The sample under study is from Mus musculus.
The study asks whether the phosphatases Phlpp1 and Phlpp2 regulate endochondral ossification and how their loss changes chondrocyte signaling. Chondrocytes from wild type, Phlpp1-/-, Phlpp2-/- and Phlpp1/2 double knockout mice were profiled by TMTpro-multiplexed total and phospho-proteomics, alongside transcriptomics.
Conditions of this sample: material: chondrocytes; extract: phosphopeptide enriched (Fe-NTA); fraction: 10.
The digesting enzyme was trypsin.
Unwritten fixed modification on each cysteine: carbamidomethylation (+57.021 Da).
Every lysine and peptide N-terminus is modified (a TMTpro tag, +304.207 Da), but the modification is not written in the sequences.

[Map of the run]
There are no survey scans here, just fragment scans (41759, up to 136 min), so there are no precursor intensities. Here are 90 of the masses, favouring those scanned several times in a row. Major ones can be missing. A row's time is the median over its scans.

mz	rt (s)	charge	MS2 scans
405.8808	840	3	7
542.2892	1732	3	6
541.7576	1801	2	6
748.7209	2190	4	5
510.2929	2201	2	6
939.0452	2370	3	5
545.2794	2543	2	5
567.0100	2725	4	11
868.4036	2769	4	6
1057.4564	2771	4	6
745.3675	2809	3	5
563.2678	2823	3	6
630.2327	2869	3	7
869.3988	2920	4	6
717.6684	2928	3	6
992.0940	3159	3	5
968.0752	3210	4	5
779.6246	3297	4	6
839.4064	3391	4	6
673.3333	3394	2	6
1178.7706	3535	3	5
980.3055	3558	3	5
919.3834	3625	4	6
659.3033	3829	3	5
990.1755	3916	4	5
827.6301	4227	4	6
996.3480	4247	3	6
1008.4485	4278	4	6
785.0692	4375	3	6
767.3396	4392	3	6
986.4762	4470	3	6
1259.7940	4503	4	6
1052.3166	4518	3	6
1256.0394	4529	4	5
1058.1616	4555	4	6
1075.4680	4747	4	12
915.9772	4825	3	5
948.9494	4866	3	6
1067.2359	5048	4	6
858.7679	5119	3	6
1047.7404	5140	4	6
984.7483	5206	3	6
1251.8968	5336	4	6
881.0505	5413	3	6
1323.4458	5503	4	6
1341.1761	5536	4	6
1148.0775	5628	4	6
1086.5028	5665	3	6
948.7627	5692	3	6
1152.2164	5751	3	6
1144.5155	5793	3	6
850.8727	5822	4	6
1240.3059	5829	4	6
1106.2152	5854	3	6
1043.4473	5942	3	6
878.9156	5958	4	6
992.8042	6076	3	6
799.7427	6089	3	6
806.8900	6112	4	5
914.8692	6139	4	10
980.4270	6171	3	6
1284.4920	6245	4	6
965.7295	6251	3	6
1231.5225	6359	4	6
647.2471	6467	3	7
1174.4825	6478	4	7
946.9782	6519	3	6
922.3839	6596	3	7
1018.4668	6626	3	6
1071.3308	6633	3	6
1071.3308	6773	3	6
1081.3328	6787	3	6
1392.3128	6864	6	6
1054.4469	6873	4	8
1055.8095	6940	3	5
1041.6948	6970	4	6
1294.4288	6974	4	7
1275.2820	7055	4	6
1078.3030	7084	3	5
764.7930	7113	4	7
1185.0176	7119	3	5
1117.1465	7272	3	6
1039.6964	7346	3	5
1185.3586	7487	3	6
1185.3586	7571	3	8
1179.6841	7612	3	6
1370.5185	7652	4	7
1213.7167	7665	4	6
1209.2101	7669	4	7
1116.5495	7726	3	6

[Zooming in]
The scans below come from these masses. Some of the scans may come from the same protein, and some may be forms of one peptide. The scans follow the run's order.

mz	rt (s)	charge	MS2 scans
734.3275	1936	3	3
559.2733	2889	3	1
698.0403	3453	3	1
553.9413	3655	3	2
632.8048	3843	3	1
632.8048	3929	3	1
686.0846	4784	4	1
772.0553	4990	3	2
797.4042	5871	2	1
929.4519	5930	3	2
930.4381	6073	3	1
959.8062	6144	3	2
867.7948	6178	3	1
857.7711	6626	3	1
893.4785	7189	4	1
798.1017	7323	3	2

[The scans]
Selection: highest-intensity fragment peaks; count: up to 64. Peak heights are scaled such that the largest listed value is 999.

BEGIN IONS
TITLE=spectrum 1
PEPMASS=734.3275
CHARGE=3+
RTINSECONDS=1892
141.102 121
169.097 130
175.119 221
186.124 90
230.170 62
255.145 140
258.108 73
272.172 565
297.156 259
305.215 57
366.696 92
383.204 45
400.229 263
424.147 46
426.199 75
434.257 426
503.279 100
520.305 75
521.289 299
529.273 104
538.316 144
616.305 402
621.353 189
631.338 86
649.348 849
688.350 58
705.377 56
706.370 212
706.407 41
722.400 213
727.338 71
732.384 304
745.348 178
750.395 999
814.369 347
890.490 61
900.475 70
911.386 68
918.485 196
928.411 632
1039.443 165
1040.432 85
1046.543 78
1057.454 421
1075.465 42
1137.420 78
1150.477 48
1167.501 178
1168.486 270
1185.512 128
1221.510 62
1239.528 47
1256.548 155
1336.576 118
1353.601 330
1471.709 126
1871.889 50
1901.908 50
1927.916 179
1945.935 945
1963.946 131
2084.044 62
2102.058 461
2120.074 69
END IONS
Peak identities: 141.10: int(PA-CO) | 169.10: int(PA) | 175.12: y1 | 255.15: y2-NH3 | 258.11: int(QE) | 272.17: y2 | 297.16: int(PAQ) | 305.22: intact tag | 383.20: y3-NH3 | 400.23: y3 | 426.20: int(PAQE) | 434.26: b1 | 503.28: b2-H2O | 521.29: b2 | 529.27: y4 | 616.31: y5 | 621.35: a3 | 631.34: b3-H2O | 649.35: b3 | 722.40: a4 | 727.34: y6-H2O | 732.38: b4-H2O | 745.35: y6 | 750.40: b4 | 814.37: y7-H3PO4 | 890.49: a6 | 900.48: b6-H2O | 918.49: b6 | 928.41: y8-H3PO4 | 1046.54: b7 | 1057.45: y9-H3PO4 | 1137.42: y9-H2O | 1185.51: y10-H3PO4 | 1256.55: y11-H3PO4 | 1353.60: y12-H3PO4
Likeliest peptide: ESQTPAQENS(ph)ESEQPR
Conf.: 99%

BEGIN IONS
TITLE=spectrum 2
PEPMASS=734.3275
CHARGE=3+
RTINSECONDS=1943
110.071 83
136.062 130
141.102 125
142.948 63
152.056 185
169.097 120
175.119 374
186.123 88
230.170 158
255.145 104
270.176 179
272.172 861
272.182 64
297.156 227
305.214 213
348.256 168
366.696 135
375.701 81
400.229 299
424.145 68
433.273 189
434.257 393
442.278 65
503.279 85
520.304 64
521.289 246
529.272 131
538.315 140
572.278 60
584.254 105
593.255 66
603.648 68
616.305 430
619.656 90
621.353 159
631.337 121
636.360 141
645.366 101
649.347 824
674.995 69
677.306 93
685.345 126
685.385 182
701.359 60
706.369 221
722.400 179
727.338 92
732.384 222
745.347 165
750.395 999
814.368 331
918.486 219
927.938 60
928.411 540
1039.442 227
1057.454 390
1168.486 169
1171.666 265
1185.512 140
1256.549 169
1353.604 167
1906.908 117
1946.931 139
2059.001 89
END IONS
The same precursor as scan 1. Shared peaks include that scan's b4, b6, y1, y2, y3, y4, y5 and y6.
Peak identities: 141.10: int(PA-CO) | 169.10: int(PA) | 175.12: y1 | 255.15: y2-NH3 | 272.17: y2 | 297.16: int(PAQ) | 305.21: intact tag | 400.23: y3 | 434.26: b1 | 503.28: b2-H2O | 521.29: b2 | 529.27: y4 | 593.26: y10-H3PO4 2+ | 616.31: y5 | 621.35: a3 | 631.34: b3-H2O | 649.35: b3 | 677.31: y12-H3PO4 2+ | 722.40: a4 | 727.34: y6-H2O | 732.38: b4-H2O | 745.35: y6 | 750.40: b4 | 814.37: y7-H3PO4 | 918.49: b6 | 928.41: y8-H3PO4 | 1057.45: y9-H3PO4 | 1185.51: y10-H3PO4 | 1256.55: y11-H3PO4 | 1353.60: y12-H3PO4
Likeliest peptide: ESQTPAQENS(ph)ESEQPR
Conf.: 99%

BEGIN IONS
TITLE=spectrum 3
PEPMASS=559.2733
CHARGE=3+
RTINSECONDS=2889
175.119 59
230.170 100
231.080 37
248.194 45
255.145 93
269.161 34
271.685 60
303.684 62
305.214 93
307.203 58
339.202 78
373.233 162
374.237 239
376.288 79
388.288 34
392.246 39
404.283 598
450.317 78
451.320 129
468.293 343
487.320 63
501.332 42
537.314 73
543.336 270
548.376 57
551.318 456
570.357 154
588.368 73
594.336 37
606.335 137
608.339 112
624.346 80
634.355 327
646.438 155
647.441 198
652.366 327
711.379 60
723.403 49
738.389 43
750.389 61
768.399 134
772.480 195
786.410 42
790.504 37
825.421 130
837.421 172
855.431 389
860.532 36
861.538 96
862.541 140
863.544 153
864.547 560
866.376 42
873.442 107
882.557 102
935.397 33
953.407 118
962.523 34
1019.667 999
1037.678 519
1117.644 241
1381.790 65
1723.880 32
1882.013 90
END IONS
Peak identities: 175.12: y1 | 255.15: y2-NH3 | 269.16: y5-H3PO4 2+ | 305.21: intact tag | 376.29: a1 | 404.28: b1 | 468.29: y4 | 487.32: b2-CH4SO | 537.31: y5-H3PO4 | 551.32: b2 | 588.37: b3-CH4SO | 624.35: y6-H3PO4 | 634.36: b3-H2O | 652.37: b3 | 711.38: y7-H3PO4 | 723.40: b4 | 768.40: y8-H3PO4 | 855.43: y9-H3PO4 | 866.38: y8 | 935.40: y9-H2O | 953.41: y9
Likeliest peptide: VM(ox)TASGSSS(ph)PVPR
Conf.: 95%

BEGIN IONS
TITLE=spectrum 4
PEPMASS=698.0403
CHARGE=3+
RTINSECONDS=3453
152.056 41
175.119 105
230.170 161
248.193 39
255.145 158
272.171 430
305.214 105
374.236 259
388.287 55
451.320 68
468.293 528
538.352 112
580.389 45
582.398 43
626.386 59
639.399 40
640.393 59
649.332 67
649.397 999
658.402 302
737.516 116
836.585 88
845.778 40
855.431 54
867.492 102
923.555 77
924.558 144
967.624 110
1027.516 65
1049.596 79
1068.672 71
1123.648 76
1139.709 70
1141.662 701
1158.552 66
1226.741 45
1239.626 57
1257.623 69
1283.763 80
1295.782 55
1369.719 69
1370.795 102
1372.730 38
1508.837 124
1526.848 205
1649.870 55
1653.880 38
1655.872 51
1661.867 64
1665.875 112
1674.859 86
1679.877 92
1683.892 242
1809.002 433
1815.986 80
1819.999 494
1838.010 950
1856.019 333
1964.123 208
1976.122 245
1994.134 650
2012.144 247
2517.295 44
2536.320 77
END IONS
Against scan 3, this peptide measures about 416.30 Da heavier. Recurring here: scan 3's y1 and y4. Moved by the same mass: that scan's b2 to 967.62 (b3 here), b3 to 1068.67 (b4 here), b4 to 1139.71 (b5 here).
Peak identities: 175.12: y1 | 255.15: y2-NH3 | 272.17: y2 | 305.21: intact tag | 468.29: y4 | 737.52: b1 | 836.59: b2 | 855.43: y9-H3PO4 | 967.62: b3 | 1027.52: y11-H3PO4 | 1068.67: b4 | 1139.71: b5 | 1158.55: y12-H3PO4 | 1226.74: b6 | 1257.62: y13-H3PO4 | 1283.76: b7 | 1370.80: b8 | 1526.85: b10-H3PO4
Likeliest peptide: KVMTASGSSS(ph)PVPR
Conf.: 85%
Also possible: KVMTASGSS(ph)SPVPR, 15%
The fragments leave the site open.

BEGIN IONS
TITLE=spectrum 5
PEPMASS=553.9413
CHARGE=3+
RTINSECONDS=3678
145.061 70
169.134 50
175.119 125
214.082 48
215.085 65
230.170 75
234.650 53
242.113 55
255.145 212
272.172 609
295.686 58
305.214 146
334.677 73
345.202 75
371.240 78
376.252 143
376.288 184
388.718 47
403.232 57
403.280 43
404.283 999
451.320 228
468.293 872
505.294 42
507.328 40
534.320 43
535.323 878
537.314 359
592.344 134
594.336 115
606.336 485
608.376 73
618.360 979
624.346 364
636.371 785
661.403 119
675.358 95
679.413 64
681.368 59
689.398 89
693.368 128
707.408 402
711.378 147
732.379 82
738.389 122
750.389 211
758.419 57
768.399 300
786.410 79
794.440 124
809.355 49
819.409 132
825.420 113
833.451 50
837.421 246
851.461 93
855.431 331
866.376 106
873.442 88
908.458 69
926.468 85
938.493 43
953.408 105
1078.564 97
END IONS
Compared with scan 3, this peptide measures about 16.00 Da lighter. The peaks in common include scan 3's b1, y1, y4, y8 and y9. Moved by the same mass: scan 3's b2 to 535.32, b3 to 636.37, b4 to 707.41.
Peak identities: 145.06: int(SG) | 175.12: y1 | 234.65: y4 2+ | 255.15: y2-NH3 | 272.17: y2 | 305.21: intact tag | 371.24: y3 | 376.29: a1 | 404.28: b1 | 468.29: y4 | 507.33: a2 | 535.32: b2 | 537.31: y5-H3PO4 | 608.38: a3 | 618.36: b3-H2O | 624.35: y6-H3PO4 | 636.37: b3 | 679.41: a4 | 689.40: b4-H2O | 707.41: b4 | 711.38: y7-H3PO4 | 768.40: y8-H3PO4 | 794.44: b5 | 809.36: y7 | 833.45: b6-H2O | 851.46: b6 | 855.43: y9-H3PO4 | 866.38: y8 | 926.47: y10-H3PO4 | 938.49: b7 | 953.41: y9
Likeliest peptide: VMTASGSSS(ph)PVPR
Conf.: 98%

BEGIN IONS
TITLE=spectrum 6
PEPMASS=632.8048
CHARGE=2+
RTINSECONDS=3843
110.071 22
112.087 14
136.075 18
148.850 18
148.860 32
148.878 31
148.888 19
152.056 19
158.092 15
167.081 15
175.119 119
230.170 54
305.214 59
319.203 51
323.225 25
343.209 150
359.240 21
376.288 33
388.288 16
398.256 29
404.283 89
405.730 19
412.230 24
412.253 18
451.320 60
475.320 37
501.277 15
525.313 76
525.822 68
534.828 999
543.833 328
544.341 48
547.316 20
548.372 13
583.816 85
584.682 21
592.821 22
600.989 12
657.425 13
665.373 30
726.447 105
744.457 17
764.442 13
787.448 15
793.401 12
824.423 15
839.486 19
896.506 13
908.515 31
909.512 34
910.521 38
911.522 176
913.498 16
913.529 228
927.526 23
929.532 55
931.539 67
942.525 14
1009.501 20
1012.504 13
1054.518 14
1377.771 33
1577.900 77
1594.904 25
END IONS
Peak identities: 112.09: immonium R-NH3 | 158.09: y1-NH3 | 175.12: y1 | 305.21: intact tag | 343.21: y3 | 376.29: a1 | 404.28: b1 | 412.23: y4-H3PO4 | 475.32: b2 | 525.31: y5-H3PO4 | 544.34: b3-H3PO4 | 583.82: prec-H3PO4 2+ | 657.43: b4-H3PO4 | 824.42: b5-H3PO4
Likeliest peptide: VAS(ph)LS(ph)PAR
Conf.: 99%

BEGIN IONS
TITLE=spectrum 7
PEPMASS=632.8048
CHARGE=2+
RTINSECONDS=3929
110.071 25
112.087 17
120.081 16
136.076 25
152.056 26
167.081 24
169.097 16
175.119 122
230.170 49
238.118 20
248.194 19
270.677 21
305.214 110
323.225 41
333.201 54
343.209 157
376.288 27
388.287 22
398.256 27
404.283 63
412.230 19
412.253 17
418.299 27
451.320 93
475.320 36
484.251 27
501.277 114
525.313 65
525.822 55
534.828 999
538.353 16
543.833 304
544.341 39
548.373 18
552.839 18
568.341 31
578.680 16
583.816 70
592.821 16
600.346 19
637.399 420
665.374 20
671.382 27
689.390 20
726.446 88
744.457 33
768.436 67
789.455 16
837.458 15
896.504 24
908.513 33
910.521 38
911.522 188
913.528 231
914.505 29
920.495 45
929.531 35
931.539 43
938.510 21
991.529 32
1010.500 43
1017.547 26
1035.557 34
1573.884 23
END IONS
The same precursor as scan 6. Shared peaks include scan 6's b1, b2, y1 and y3.
Peak identities: 112.09: immonium R-NH3 | 175.12: y1 | 305.21: intact tag | 343.21: y3 | 376.29: a1 | 404.28: b1 | 412.23: y4-H3PO4 | 475.32: b2 | 525.31: y5-H3PO4 | 544.34: b3-H3PO4 | 583.82: prec-H3PO4 2+
Likeliest peptide: VAS(ph)LS(ph)PAR
Conf.: 90%

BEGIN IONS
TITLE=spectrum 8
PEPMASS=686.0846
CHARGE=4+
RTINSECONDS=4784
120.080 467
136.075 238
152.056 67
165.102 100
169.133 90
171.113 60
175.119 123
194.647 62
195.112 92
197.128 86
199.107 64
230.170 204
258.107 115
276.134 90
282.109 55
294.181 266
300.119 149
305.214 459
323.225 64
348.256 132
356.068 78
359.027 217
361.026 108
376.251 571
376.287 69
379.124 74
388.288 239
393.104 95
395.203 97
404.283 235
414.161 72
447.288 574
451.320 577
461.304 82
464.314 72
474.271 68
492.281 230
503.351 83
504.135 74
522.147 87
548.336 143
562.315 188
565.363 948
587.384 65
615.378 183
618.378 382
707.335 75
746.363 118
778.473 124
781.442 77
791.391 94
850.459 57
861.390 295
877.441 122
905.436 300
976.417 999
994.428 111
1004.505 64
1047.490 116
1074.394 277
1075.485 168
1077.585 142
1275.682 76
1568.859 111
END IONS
Peak identities: 169.13: int(VP-CO) | 171.11: int(PT-CO) | 195.11: int(PP) | 197.13: int(VP) | 199.11: int(PT) | 282.11: int(PSD-H2O) | 294.18: int(VPP) | 300.12: int(PSD) | 305.21: intact tag | 348.26: a1 | 376.25: b1 | 414.16: int(PSDGG) | 447.29: b2 | 451.32: y1 | 492.28: int(PPVPT) | 548.34: y2-NH3 | 562.32: b3 | 565.36: y2 | 746.36: b5-H3PO4 | 778.47: y5 | 861.39: b6-H3PO4 | 976.42: b7-H3PO4 | 1074.39: b7 | 1075.49: b8-H3PO4 | 1077.59: y8 | 1275.68: y10 | 1568.86: y13
Likeliest peptide: AADS(ph)DDDVPPVPTPSDGGVNK
Conf.: 99%

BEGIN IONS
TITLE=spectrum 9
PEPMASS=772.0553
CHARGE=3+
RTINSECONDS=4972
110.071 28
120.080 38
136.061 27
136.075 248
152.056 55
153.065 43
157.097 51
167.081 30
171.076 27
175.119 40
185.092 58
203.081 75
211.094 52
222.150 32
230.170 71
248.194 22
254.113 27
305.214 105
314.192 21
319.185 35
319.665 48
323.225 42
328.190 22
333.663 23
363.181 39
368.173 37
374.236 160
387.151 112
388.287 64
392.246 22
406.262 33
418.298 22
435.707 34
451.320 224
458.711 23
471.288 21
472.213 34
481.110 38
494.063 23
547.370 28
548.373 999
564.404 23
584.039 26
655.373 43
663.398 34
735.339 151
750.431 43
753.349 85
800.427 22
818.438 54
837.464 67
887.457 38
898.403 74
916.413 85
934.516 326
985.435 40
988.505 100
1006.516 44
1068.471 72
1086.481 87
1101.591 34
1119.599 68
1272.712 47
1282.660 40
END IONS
Peak identities: 136.08: immonium Y | 157.10: int(PS-CO) | 167.08: int(PS-H2O) | 185.09: int(PS) | 305.21: intact tag | 387.15: int(PSSD) | 451.32: y1 | 471.29: b2-H3PO4 | 472.21: b1 | 548.37: y2 | 655.37: b4-H3PO4 | 663.40: y3 | 735.34: b4-H2O | 750.43: y4 | 753.35: b4 | 818.44: b5-H3PO4 | 837.46: y5 | 898.40: b5-H2O | 916.41: b5 | 934.52: y6 | 985.44: b6-H2O | 1006.52: b7-H3PO4 | 1086.48: b7-H2O | 1119.60: b8-H3PO4 | 1282.66: b9-H3PO4
Likeliest peptide: S(ph)PPSYSTLYPSSDPK
Conf.: 99%

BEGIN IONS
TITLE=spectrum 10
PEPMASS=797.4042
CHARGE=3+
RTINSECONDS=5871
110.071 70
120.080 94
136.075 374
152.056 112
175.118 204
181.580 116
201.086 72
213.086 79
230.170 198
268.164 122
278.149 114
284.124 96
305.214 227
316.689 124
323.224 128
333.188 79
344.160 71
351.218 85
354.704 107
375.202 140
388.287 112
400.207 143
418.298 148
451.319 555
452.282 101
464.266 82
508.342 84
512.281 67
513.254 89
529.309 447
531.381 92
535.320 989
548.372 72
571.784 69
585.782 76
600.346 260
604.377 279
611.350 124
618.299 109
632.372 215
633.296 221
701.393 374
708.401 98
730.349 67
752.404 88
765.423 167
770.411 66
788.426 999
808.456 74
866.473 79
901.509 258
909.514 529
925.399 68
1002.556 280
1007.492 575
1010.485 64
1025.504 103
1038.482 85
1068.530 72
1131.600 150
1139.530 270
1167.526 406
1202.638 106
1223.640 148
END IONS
Peak identities: 120.08: immonium F | 136.08: immonium Y | 175.12: y1 | 201.09: int(AE) | 268.16: int(APV) | 305.21: intact tag | 333.19: y3 | 452.28: b1 | 512.28: y5-NH3 | 529.31: y5 | 535.32: b2-H3PO4 | 600.35: y6 | 632.37: b3-H3PO4 | 633.30: b2 | 701.39: y7 | 730.35: b3 | 770.41: y8-H2O | 788.43: y8 | 901.51: y9 | 1002.56: y10 | 1007.49: b6-H2O | 1025.50: b6 | 1131.60: y11 | 1202.64: y12
Likeliest peptide: FT(ph)PPPTYAETLSTAPVASR
Conf.: 99%

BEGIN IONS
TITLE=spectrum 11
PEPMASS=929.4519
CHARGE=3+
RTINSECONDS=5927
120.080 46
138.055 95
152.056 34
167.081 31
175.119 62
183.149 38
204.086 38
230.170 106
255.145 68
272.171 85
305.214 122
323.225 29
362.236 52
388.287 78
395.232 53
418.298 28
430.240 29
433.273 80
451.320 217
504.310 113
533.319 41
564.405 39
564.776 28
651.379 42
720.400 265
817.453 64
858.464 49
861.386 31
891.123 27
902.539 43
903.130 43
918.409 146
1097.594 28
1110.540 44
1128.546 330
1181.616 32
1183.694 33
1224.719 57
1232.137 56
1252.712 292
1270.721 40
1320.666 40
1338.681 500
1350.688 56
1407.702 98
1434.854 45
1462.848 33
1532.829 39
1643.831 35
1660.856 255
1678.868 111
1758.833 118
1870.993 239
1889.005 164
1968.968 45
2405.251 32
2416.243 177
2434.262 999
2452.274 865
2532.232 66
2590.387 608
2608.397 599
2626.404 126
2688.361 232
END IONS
Peak identities: 120.08: immonium F | 175.12: y1 | 255.15: y2-NH3 | 272.17: y2 | 305.21: intact tag | 362.24: b1 | 430.24: y4 | 433.27: b2 | 504.31: b3 | 564.78: y11 2+ | 651.38: b4 | 720.40: b5-H3PO4 | 817.45: b6-H3PO4 | 861.39: y8 | 918.41: y9 | 1110.54: y11-H2O | 1128.55: y11 | 1183.69: b9-H3PO4 | 1320.67: y13-H2O | 1338.68: y13 | 1350.69: b10-H3PO4 | 1407.70: y14-H3PO4 | 1660.86: y16-H3PO4 | 1758.83: y16 | 1870.99: y18-H3PO4 | 1968.97: y18
Likeliest peptide: GAAFS(ph)PIPRS(ph)PLPIGPSSCASPR
Conf.: 99%

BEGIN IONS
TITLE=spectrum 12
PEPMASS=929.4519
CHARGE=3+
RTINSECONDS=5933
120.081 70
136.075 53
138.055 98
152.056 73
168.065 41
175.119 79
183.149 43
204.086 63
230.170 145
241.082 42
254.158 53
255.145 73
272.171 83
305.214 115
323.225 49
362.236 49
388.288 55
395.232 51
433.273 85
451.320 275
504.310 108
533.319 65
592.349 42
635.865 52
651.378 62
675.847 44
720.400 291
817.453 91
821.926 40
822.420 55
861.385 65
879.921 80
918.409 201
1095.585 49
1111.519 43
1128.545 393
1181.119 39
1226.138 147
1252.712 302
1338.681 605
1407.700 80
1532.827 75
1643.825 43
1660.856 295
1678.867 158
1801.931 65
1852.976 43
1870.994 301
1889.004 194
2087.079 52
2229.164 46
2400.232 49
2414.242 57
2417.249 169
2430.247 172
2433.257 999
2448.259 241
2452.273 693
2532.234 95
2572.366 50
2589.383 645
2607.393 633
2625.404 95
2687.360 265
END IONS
Same precursor as scan 11 and at about the same time. Shared peaks include that scan's b3, b4, y1, y2, y8, y9, y11 and y13.
Peak identities: 120.08: immonium F | 175.12: y1 | 255.15: y2-NH3 | 272.17: y2 | 305.21: intact tag | 362.24: b1 | 433.27: b2 | 504.31: b3 | 592.35: b9-H3PO4 2+ | 651.38: b4 | 675.85: b10-H3PO4 2+ | 720.40: b5-H3PO4 | 817.45: b6-H3PO4 | 861.39: y8 | 879.92: y16 2+ | 918.41: y9 | 1111.52: y11-NH3 | 1128.55: y11 | 1338.68: y13 | 1407.70: y14-H3PO4 | 1660.86: y16-H3PO4 | 1870.99: y18-H3PO4
Likeliest peptide: GAAFS(ph)PIPRS(ph)PLPIGPSSCASPR
Conf.: 99%

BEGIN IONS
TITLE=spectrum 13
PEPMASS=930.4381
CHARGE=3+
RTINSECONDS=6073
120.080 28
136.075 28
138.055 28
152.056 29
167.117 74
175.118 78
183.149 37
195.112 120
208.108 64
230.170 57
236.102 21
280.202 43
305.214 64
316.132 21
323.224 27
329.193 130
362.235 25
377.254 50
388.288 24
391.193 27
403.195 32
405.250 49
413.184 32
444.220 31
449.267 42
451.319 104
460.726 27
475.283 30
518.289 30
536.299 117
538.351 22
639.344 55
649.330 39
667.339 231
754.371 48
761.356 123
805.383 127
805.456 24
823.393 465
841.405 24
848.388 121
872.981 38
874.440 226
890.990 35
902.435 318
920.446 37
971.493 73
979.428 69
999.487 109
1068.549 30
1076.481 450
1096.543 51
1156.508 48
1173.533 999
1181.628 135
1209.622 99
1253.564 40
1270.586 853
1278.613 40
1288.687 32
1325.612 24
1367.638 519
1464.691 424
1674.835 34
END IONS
Peak identities: 167.12: int(PP-CO) | 175.12: y1 | 195.11: int(PP) | 305.21: intact tag | 316.13: int(PMS) | 362.24: b1 | 391.19: y3 | 405.25: int(PPPL) | 413.18: int(PPMS) | 449.27: b2 | 518.29: b3-H2O | 536.30: b3 | 639.34: a4 | 649.33: b4-H2O | 667.34: b4 | 754.37: b5 | 761.36: y6 | 823.39: b6-H3PO4 | 848.39: y7 | 920.45: b7-H3PO4 | 979.43: y8 | 1076.48: y9 | 1156.51: y10-NH3 | 1173.53: y10 | 1253.56: y11-NH3 | 1270.59: y11 | 1325.61: b10 | 1367.64: y12 | 1464.69: y13 | 1674.84: y15
Likeliest peptide: GSSMSS(ph)PPPLPPPPPMSPSWSER
Conf.: 98%

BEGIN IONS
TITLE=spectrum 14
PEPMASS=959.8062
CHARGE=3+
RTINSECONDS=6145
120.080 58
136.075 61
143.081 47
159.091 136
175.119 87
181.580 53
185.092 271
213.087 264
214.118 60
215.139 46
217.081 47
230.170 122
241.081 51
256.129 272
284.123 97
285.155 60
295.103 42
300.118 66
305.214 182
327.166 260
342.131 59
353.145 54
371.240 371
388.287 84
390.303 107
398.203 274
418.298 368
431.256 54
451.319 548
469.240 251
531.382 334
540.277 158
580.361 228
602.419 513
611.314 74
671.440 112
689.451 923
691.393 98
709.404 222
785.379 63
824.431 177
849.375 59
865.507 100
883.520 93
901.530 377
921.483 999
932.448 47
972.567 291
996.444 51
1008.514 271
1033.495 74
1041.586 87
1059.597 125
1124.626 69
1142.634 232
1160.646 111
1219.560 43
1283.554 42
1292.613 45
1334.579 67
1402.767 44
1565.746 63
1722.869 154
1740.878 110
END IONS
Peak identities: 159.09: immonium W | 185.09: int(SP) | 213.09: int(PD) | 215.14: int(TL) | 256.13: int(ASP) | 284.12: int(PDA) | 300.12: int(SPD) | 305.21: intact tag | 342.13: int(PDE) | 390.30: a1 | 418.30: b1 | 451.32: y1 | 531.38: b2 | 580.36: y2 | 602.42: b3 | 671.44: b4-H2O | 689.45: b4 | 691.39: y3-H2O | 709.40: y3 | 824.43: y4 | 883.52: b6-H2O | 901.53: b6 | 921.48: y5 | 972.57: b7 | 1008.51: y6 | 1041.59: b8-H2O | 1059.60: b8 | 1142.63: b9-H2O | 1160.65: b9 | 1402.77: b11
Likeliest peptide: LLASPDASTLENS(ph)WSPDEEK
Conf.: 90%
Also possible: LLASPDASTLENSWS(ph)PDEEK, 10%
The fragments leave the site open.

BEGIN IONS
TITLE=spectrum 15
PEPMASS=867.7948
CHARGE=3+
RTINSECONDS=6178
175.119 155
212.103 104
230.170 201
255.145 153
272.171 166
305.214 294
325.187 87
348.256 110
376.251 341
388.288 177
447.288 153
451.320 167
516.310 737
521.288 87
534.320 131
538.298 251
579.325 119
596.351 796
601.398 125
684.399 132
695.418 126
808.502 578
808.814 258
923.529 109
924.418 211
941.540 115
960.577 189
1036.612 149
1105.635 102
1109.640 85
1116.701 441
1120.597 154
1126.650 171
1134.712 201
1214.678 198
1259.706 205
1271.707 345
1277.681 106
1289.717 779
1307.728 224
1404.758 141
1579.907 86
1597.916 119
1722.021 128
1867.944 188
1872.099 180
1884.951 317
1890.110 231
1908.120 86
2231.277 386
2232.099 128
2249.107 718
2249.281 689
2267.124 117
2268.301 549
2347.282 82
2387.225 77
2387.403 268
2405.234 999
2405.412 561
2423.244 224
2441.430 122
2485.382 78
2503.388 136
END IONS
Peak identities: 175.12: y1 | 255.15: y2-NH3 | 272.17: y2 | 305.21: intact tag | 325.19: int(PNL) | 348.26: a1 | 376.25: b1 | 447.29: b2 | 516.31: b3-H3PO4 | 579.33: y5-NH3 | 596.35: y5 | 601.40: int(PAK) | 684.40: b5-H3PO4 | 695.42: y6 | 808.50: y7 | 923.53: y8 | 1036.61: y9 | 1105.64: y10-H3PO4 | 1116.70: b6-H3PO4 | 1214.68: b6 | 1289.72: y12-H3PO4 | 1722.02: y13-H3PO4 | 1890.11: y15-H3PO4
Likeliest peptide: AAS(ph)PAKPSS(ph)LDLVPNLPR
Conf.: 85%
Also possible: AAS(ph)PAKPS(ph)SLDLVPNLPR, 10%
The fragments leave the site open.

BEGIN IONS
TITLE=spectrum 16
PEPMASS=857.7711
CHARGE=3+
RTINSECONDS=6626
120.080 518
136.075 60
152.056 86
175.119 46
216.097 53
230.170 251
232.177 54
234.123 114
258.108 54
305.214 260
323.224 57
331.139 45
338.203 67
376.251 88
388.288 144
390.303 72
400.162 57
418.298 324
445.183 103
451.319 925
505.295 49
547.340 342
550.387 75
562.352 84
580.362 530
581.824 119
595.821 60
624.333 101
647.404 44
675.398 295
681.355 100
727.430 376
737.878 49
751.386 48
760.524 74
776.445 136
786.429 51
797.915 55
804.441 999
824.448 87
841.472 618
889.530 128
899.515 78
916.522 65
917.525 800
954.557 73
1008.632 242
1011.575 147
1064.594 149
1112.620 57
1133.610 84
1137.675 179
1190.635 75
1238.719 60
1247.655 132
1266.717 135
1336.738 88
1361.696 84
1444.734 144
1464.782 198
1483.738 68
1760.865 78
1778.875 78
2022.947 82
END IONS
Peak identities: 120.08: immonium F | 216.10: int(NT) | 258.11: int(EQ) | 305.21: intact tag | 390.30: a1 | 418.30: b1 | 451.32: y1 | 547.34: b2 | 562.35: y2-H2O | 580.36: y2 | 647.40: a3 | 675.40: b3 | 727.43: y3 | 776.45: a4 | 786.43: b4-H2O | 804.44: b4 | 824.45: y4-NH3 | 841.47: y4 | 889.53: a5 | 899.52: b5-H2O | 917.53: b5 | 954.56: y5 | 1011.58: y6 | 1064.59: b6 | 1112.62: y7 | 1133.61: b7-H3PO4 | 1190.64: b8-H3PO4 | 1247.66: b9-H3PO4 | 1361.70: b10-H3PO4
Likeliest peptide: LEQELFS(ph)GGNTGINFEK
Conf.: 99%

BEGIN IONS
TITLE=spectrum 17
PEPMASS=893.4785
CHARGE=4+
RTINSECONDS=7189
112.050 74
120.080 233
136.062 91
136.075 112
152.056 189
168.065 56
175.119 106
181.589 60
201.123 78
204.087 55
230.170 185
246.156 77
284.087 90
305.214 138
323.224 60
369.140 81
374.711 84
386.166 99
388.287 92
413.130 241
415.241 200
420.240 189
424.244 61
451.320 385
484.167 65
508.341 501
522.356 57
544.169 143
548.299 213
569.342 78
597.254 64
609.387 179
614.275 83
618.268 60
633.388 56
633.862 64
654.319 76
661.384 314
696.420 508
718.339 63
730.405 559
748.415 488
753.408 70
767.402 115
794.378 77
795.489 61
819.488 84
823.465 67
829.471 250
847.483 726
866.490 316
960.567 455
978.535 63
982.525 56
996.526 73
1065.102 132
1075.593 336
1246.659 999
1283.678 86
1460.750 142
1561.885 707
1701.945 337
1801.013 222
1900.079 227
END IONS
Peak identities: 201.12: int(LS) | 305.21: intact tag | 386.17: int(DNGV) | 420.24: b1 | 451.32: y1 | 508.34: y2 | 548.30: b2 | 609.39: y3 | 633.39: a3 | 654.32: int(PGRLDD) | 661.38: b3 | 696.42: y4 | 730.41: b4-H2O | 748.42: b4 | 795.49: y5 | 819.49: a5 | 829.47: b5-H2O | 847.48: b5 | 960.57: b6 | 1075.59: b7 | 1246.66: b9 | 1460.75: b11 | 1561.89: y12 | 1701.95: y14-H3PO4 | 1801.01: y15-H3PO4 | 1900.08: y16-H3PO4
Likeliest peptide: DQLSVLDNGVDIVVGT(ph)PGRLDDLVSTGK
Conf.: 99%

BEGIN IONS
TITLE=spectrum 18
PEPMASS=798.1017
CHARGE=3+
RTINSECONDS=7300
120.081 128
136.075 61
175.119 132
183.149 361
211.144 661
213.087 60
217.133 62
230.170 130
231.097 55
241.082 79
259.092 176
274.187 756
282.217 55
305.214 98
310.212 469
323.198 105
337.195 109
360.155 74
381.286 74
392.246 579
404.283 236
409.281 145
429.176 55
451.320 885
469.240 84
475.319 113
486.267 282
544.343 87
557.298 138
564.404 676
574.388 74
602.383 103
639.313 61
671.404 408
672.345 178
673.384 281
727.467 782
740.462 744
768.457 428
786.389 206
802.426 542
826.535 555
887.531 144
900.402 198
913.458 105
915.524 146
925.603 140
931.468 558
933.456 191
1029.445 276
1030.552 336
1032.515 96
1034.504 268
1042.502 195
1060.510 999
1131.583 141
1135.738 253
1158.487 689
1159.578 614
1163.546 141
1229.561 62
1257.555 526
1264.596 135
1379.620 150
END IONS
Peak identities: 136.08: immonium Y | 183.15: int(PL-CO) | 211.14: int(PL) | 231.10: int(EE-CO) | 241.08: int(EE-H2O) | 259.09: int(EE) | 305.21: intact tag | 310.21: int(VPL) | 404.28: b1 | 409.28: int(VPLV) | 451.32: y1 | 475.32: b2 | 544.34: b3-H3PO4 | 564.40: y2 | 673.38: b4-H3PO4 | 727.47: y3 | 802.43: b5-H3PO4 | 826.54: y4 | 900.40: b5 | 925.60: y5 | 931.47: b6-H3PO4 | 1029.45: b6 | 1060.51: b7-H3PO4 | 1135.74: y7 | 1158.49: b7 | 1159.58: b8-H3PO4 | 1229.56: a8 | 1257.56: b8
Likeliest peptide: VAS(ph)EEEEVPLVVYLK
Conf.: 99%

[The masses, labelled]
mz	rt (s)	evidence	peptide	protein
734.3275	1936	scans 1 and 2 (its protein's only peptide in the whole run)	ESQTPAQENS(ph)ESEQPR	Ttf1 (rests on one peptide)
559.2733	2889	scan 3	VM(ox)TASGSSS(ph)PVPR	Synpo
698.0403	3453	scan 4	KVMTASGSSS(ph)PVPR (site uncertain)	Synpo
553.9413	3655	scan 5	VMTASGSSS(ph)PVPR	Synpo
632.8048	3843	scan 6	VAS(ph)LS(ph)PAR	Synpo
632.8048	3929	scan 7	VAS(ph)LS(ph)PAR	Synpo
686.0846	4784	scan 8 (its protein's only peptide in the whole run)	AADS(ph)DDDVPPVPTPSDGGVNK	Toe1 (rests on one peptide)
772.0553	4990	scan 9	S(ph)PPSYSTLYPSSDPK	Synpo
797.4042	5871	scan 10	FT(ph)PPPTYAETLSTAPVASR	Synpo
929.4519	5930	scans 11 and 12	GAAFS(ph)PIPRS(ph)PLPIGPSSCASPR	Synpo
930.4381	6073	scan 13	GSSMSS(ph)PPPLPPPPPMSPSWSER	Synpo
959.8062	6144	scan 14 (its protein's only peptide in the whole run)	LLASPDASTLENS(ph)WSPDEEK (site uncertain)	Tcirg1 (rests on one peptide)
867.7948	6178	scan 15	AAS(ph)PAKPSS(ph)LDLVPNLPR (site uncertain)	Synpo
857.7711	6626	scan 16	LEQELFS(ph)GGNTGINFEK	Ddx3x (or a close relative)
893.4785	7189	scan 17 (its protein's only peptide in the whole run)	DQLSVLDNGVDIVVGT(ph)PGRLDDLVSTGK	Ddx1 (rests on one peptide)
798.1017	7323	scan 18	VAS(ph)EEEEVPLVVYLK	Synpo

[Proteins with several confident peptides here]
- Scans 3, 4, 5, 6, 7, 9, 10, 11, 12, 13, 15 and 18: 9 peptides of Synaptopodin (Synpo, E9Q3E2). These scans cover residues 109-122, 256-270, 546-564, 567-581, 761-768, 831-848, 917-939 and 1014-1036 of its 1100 residues.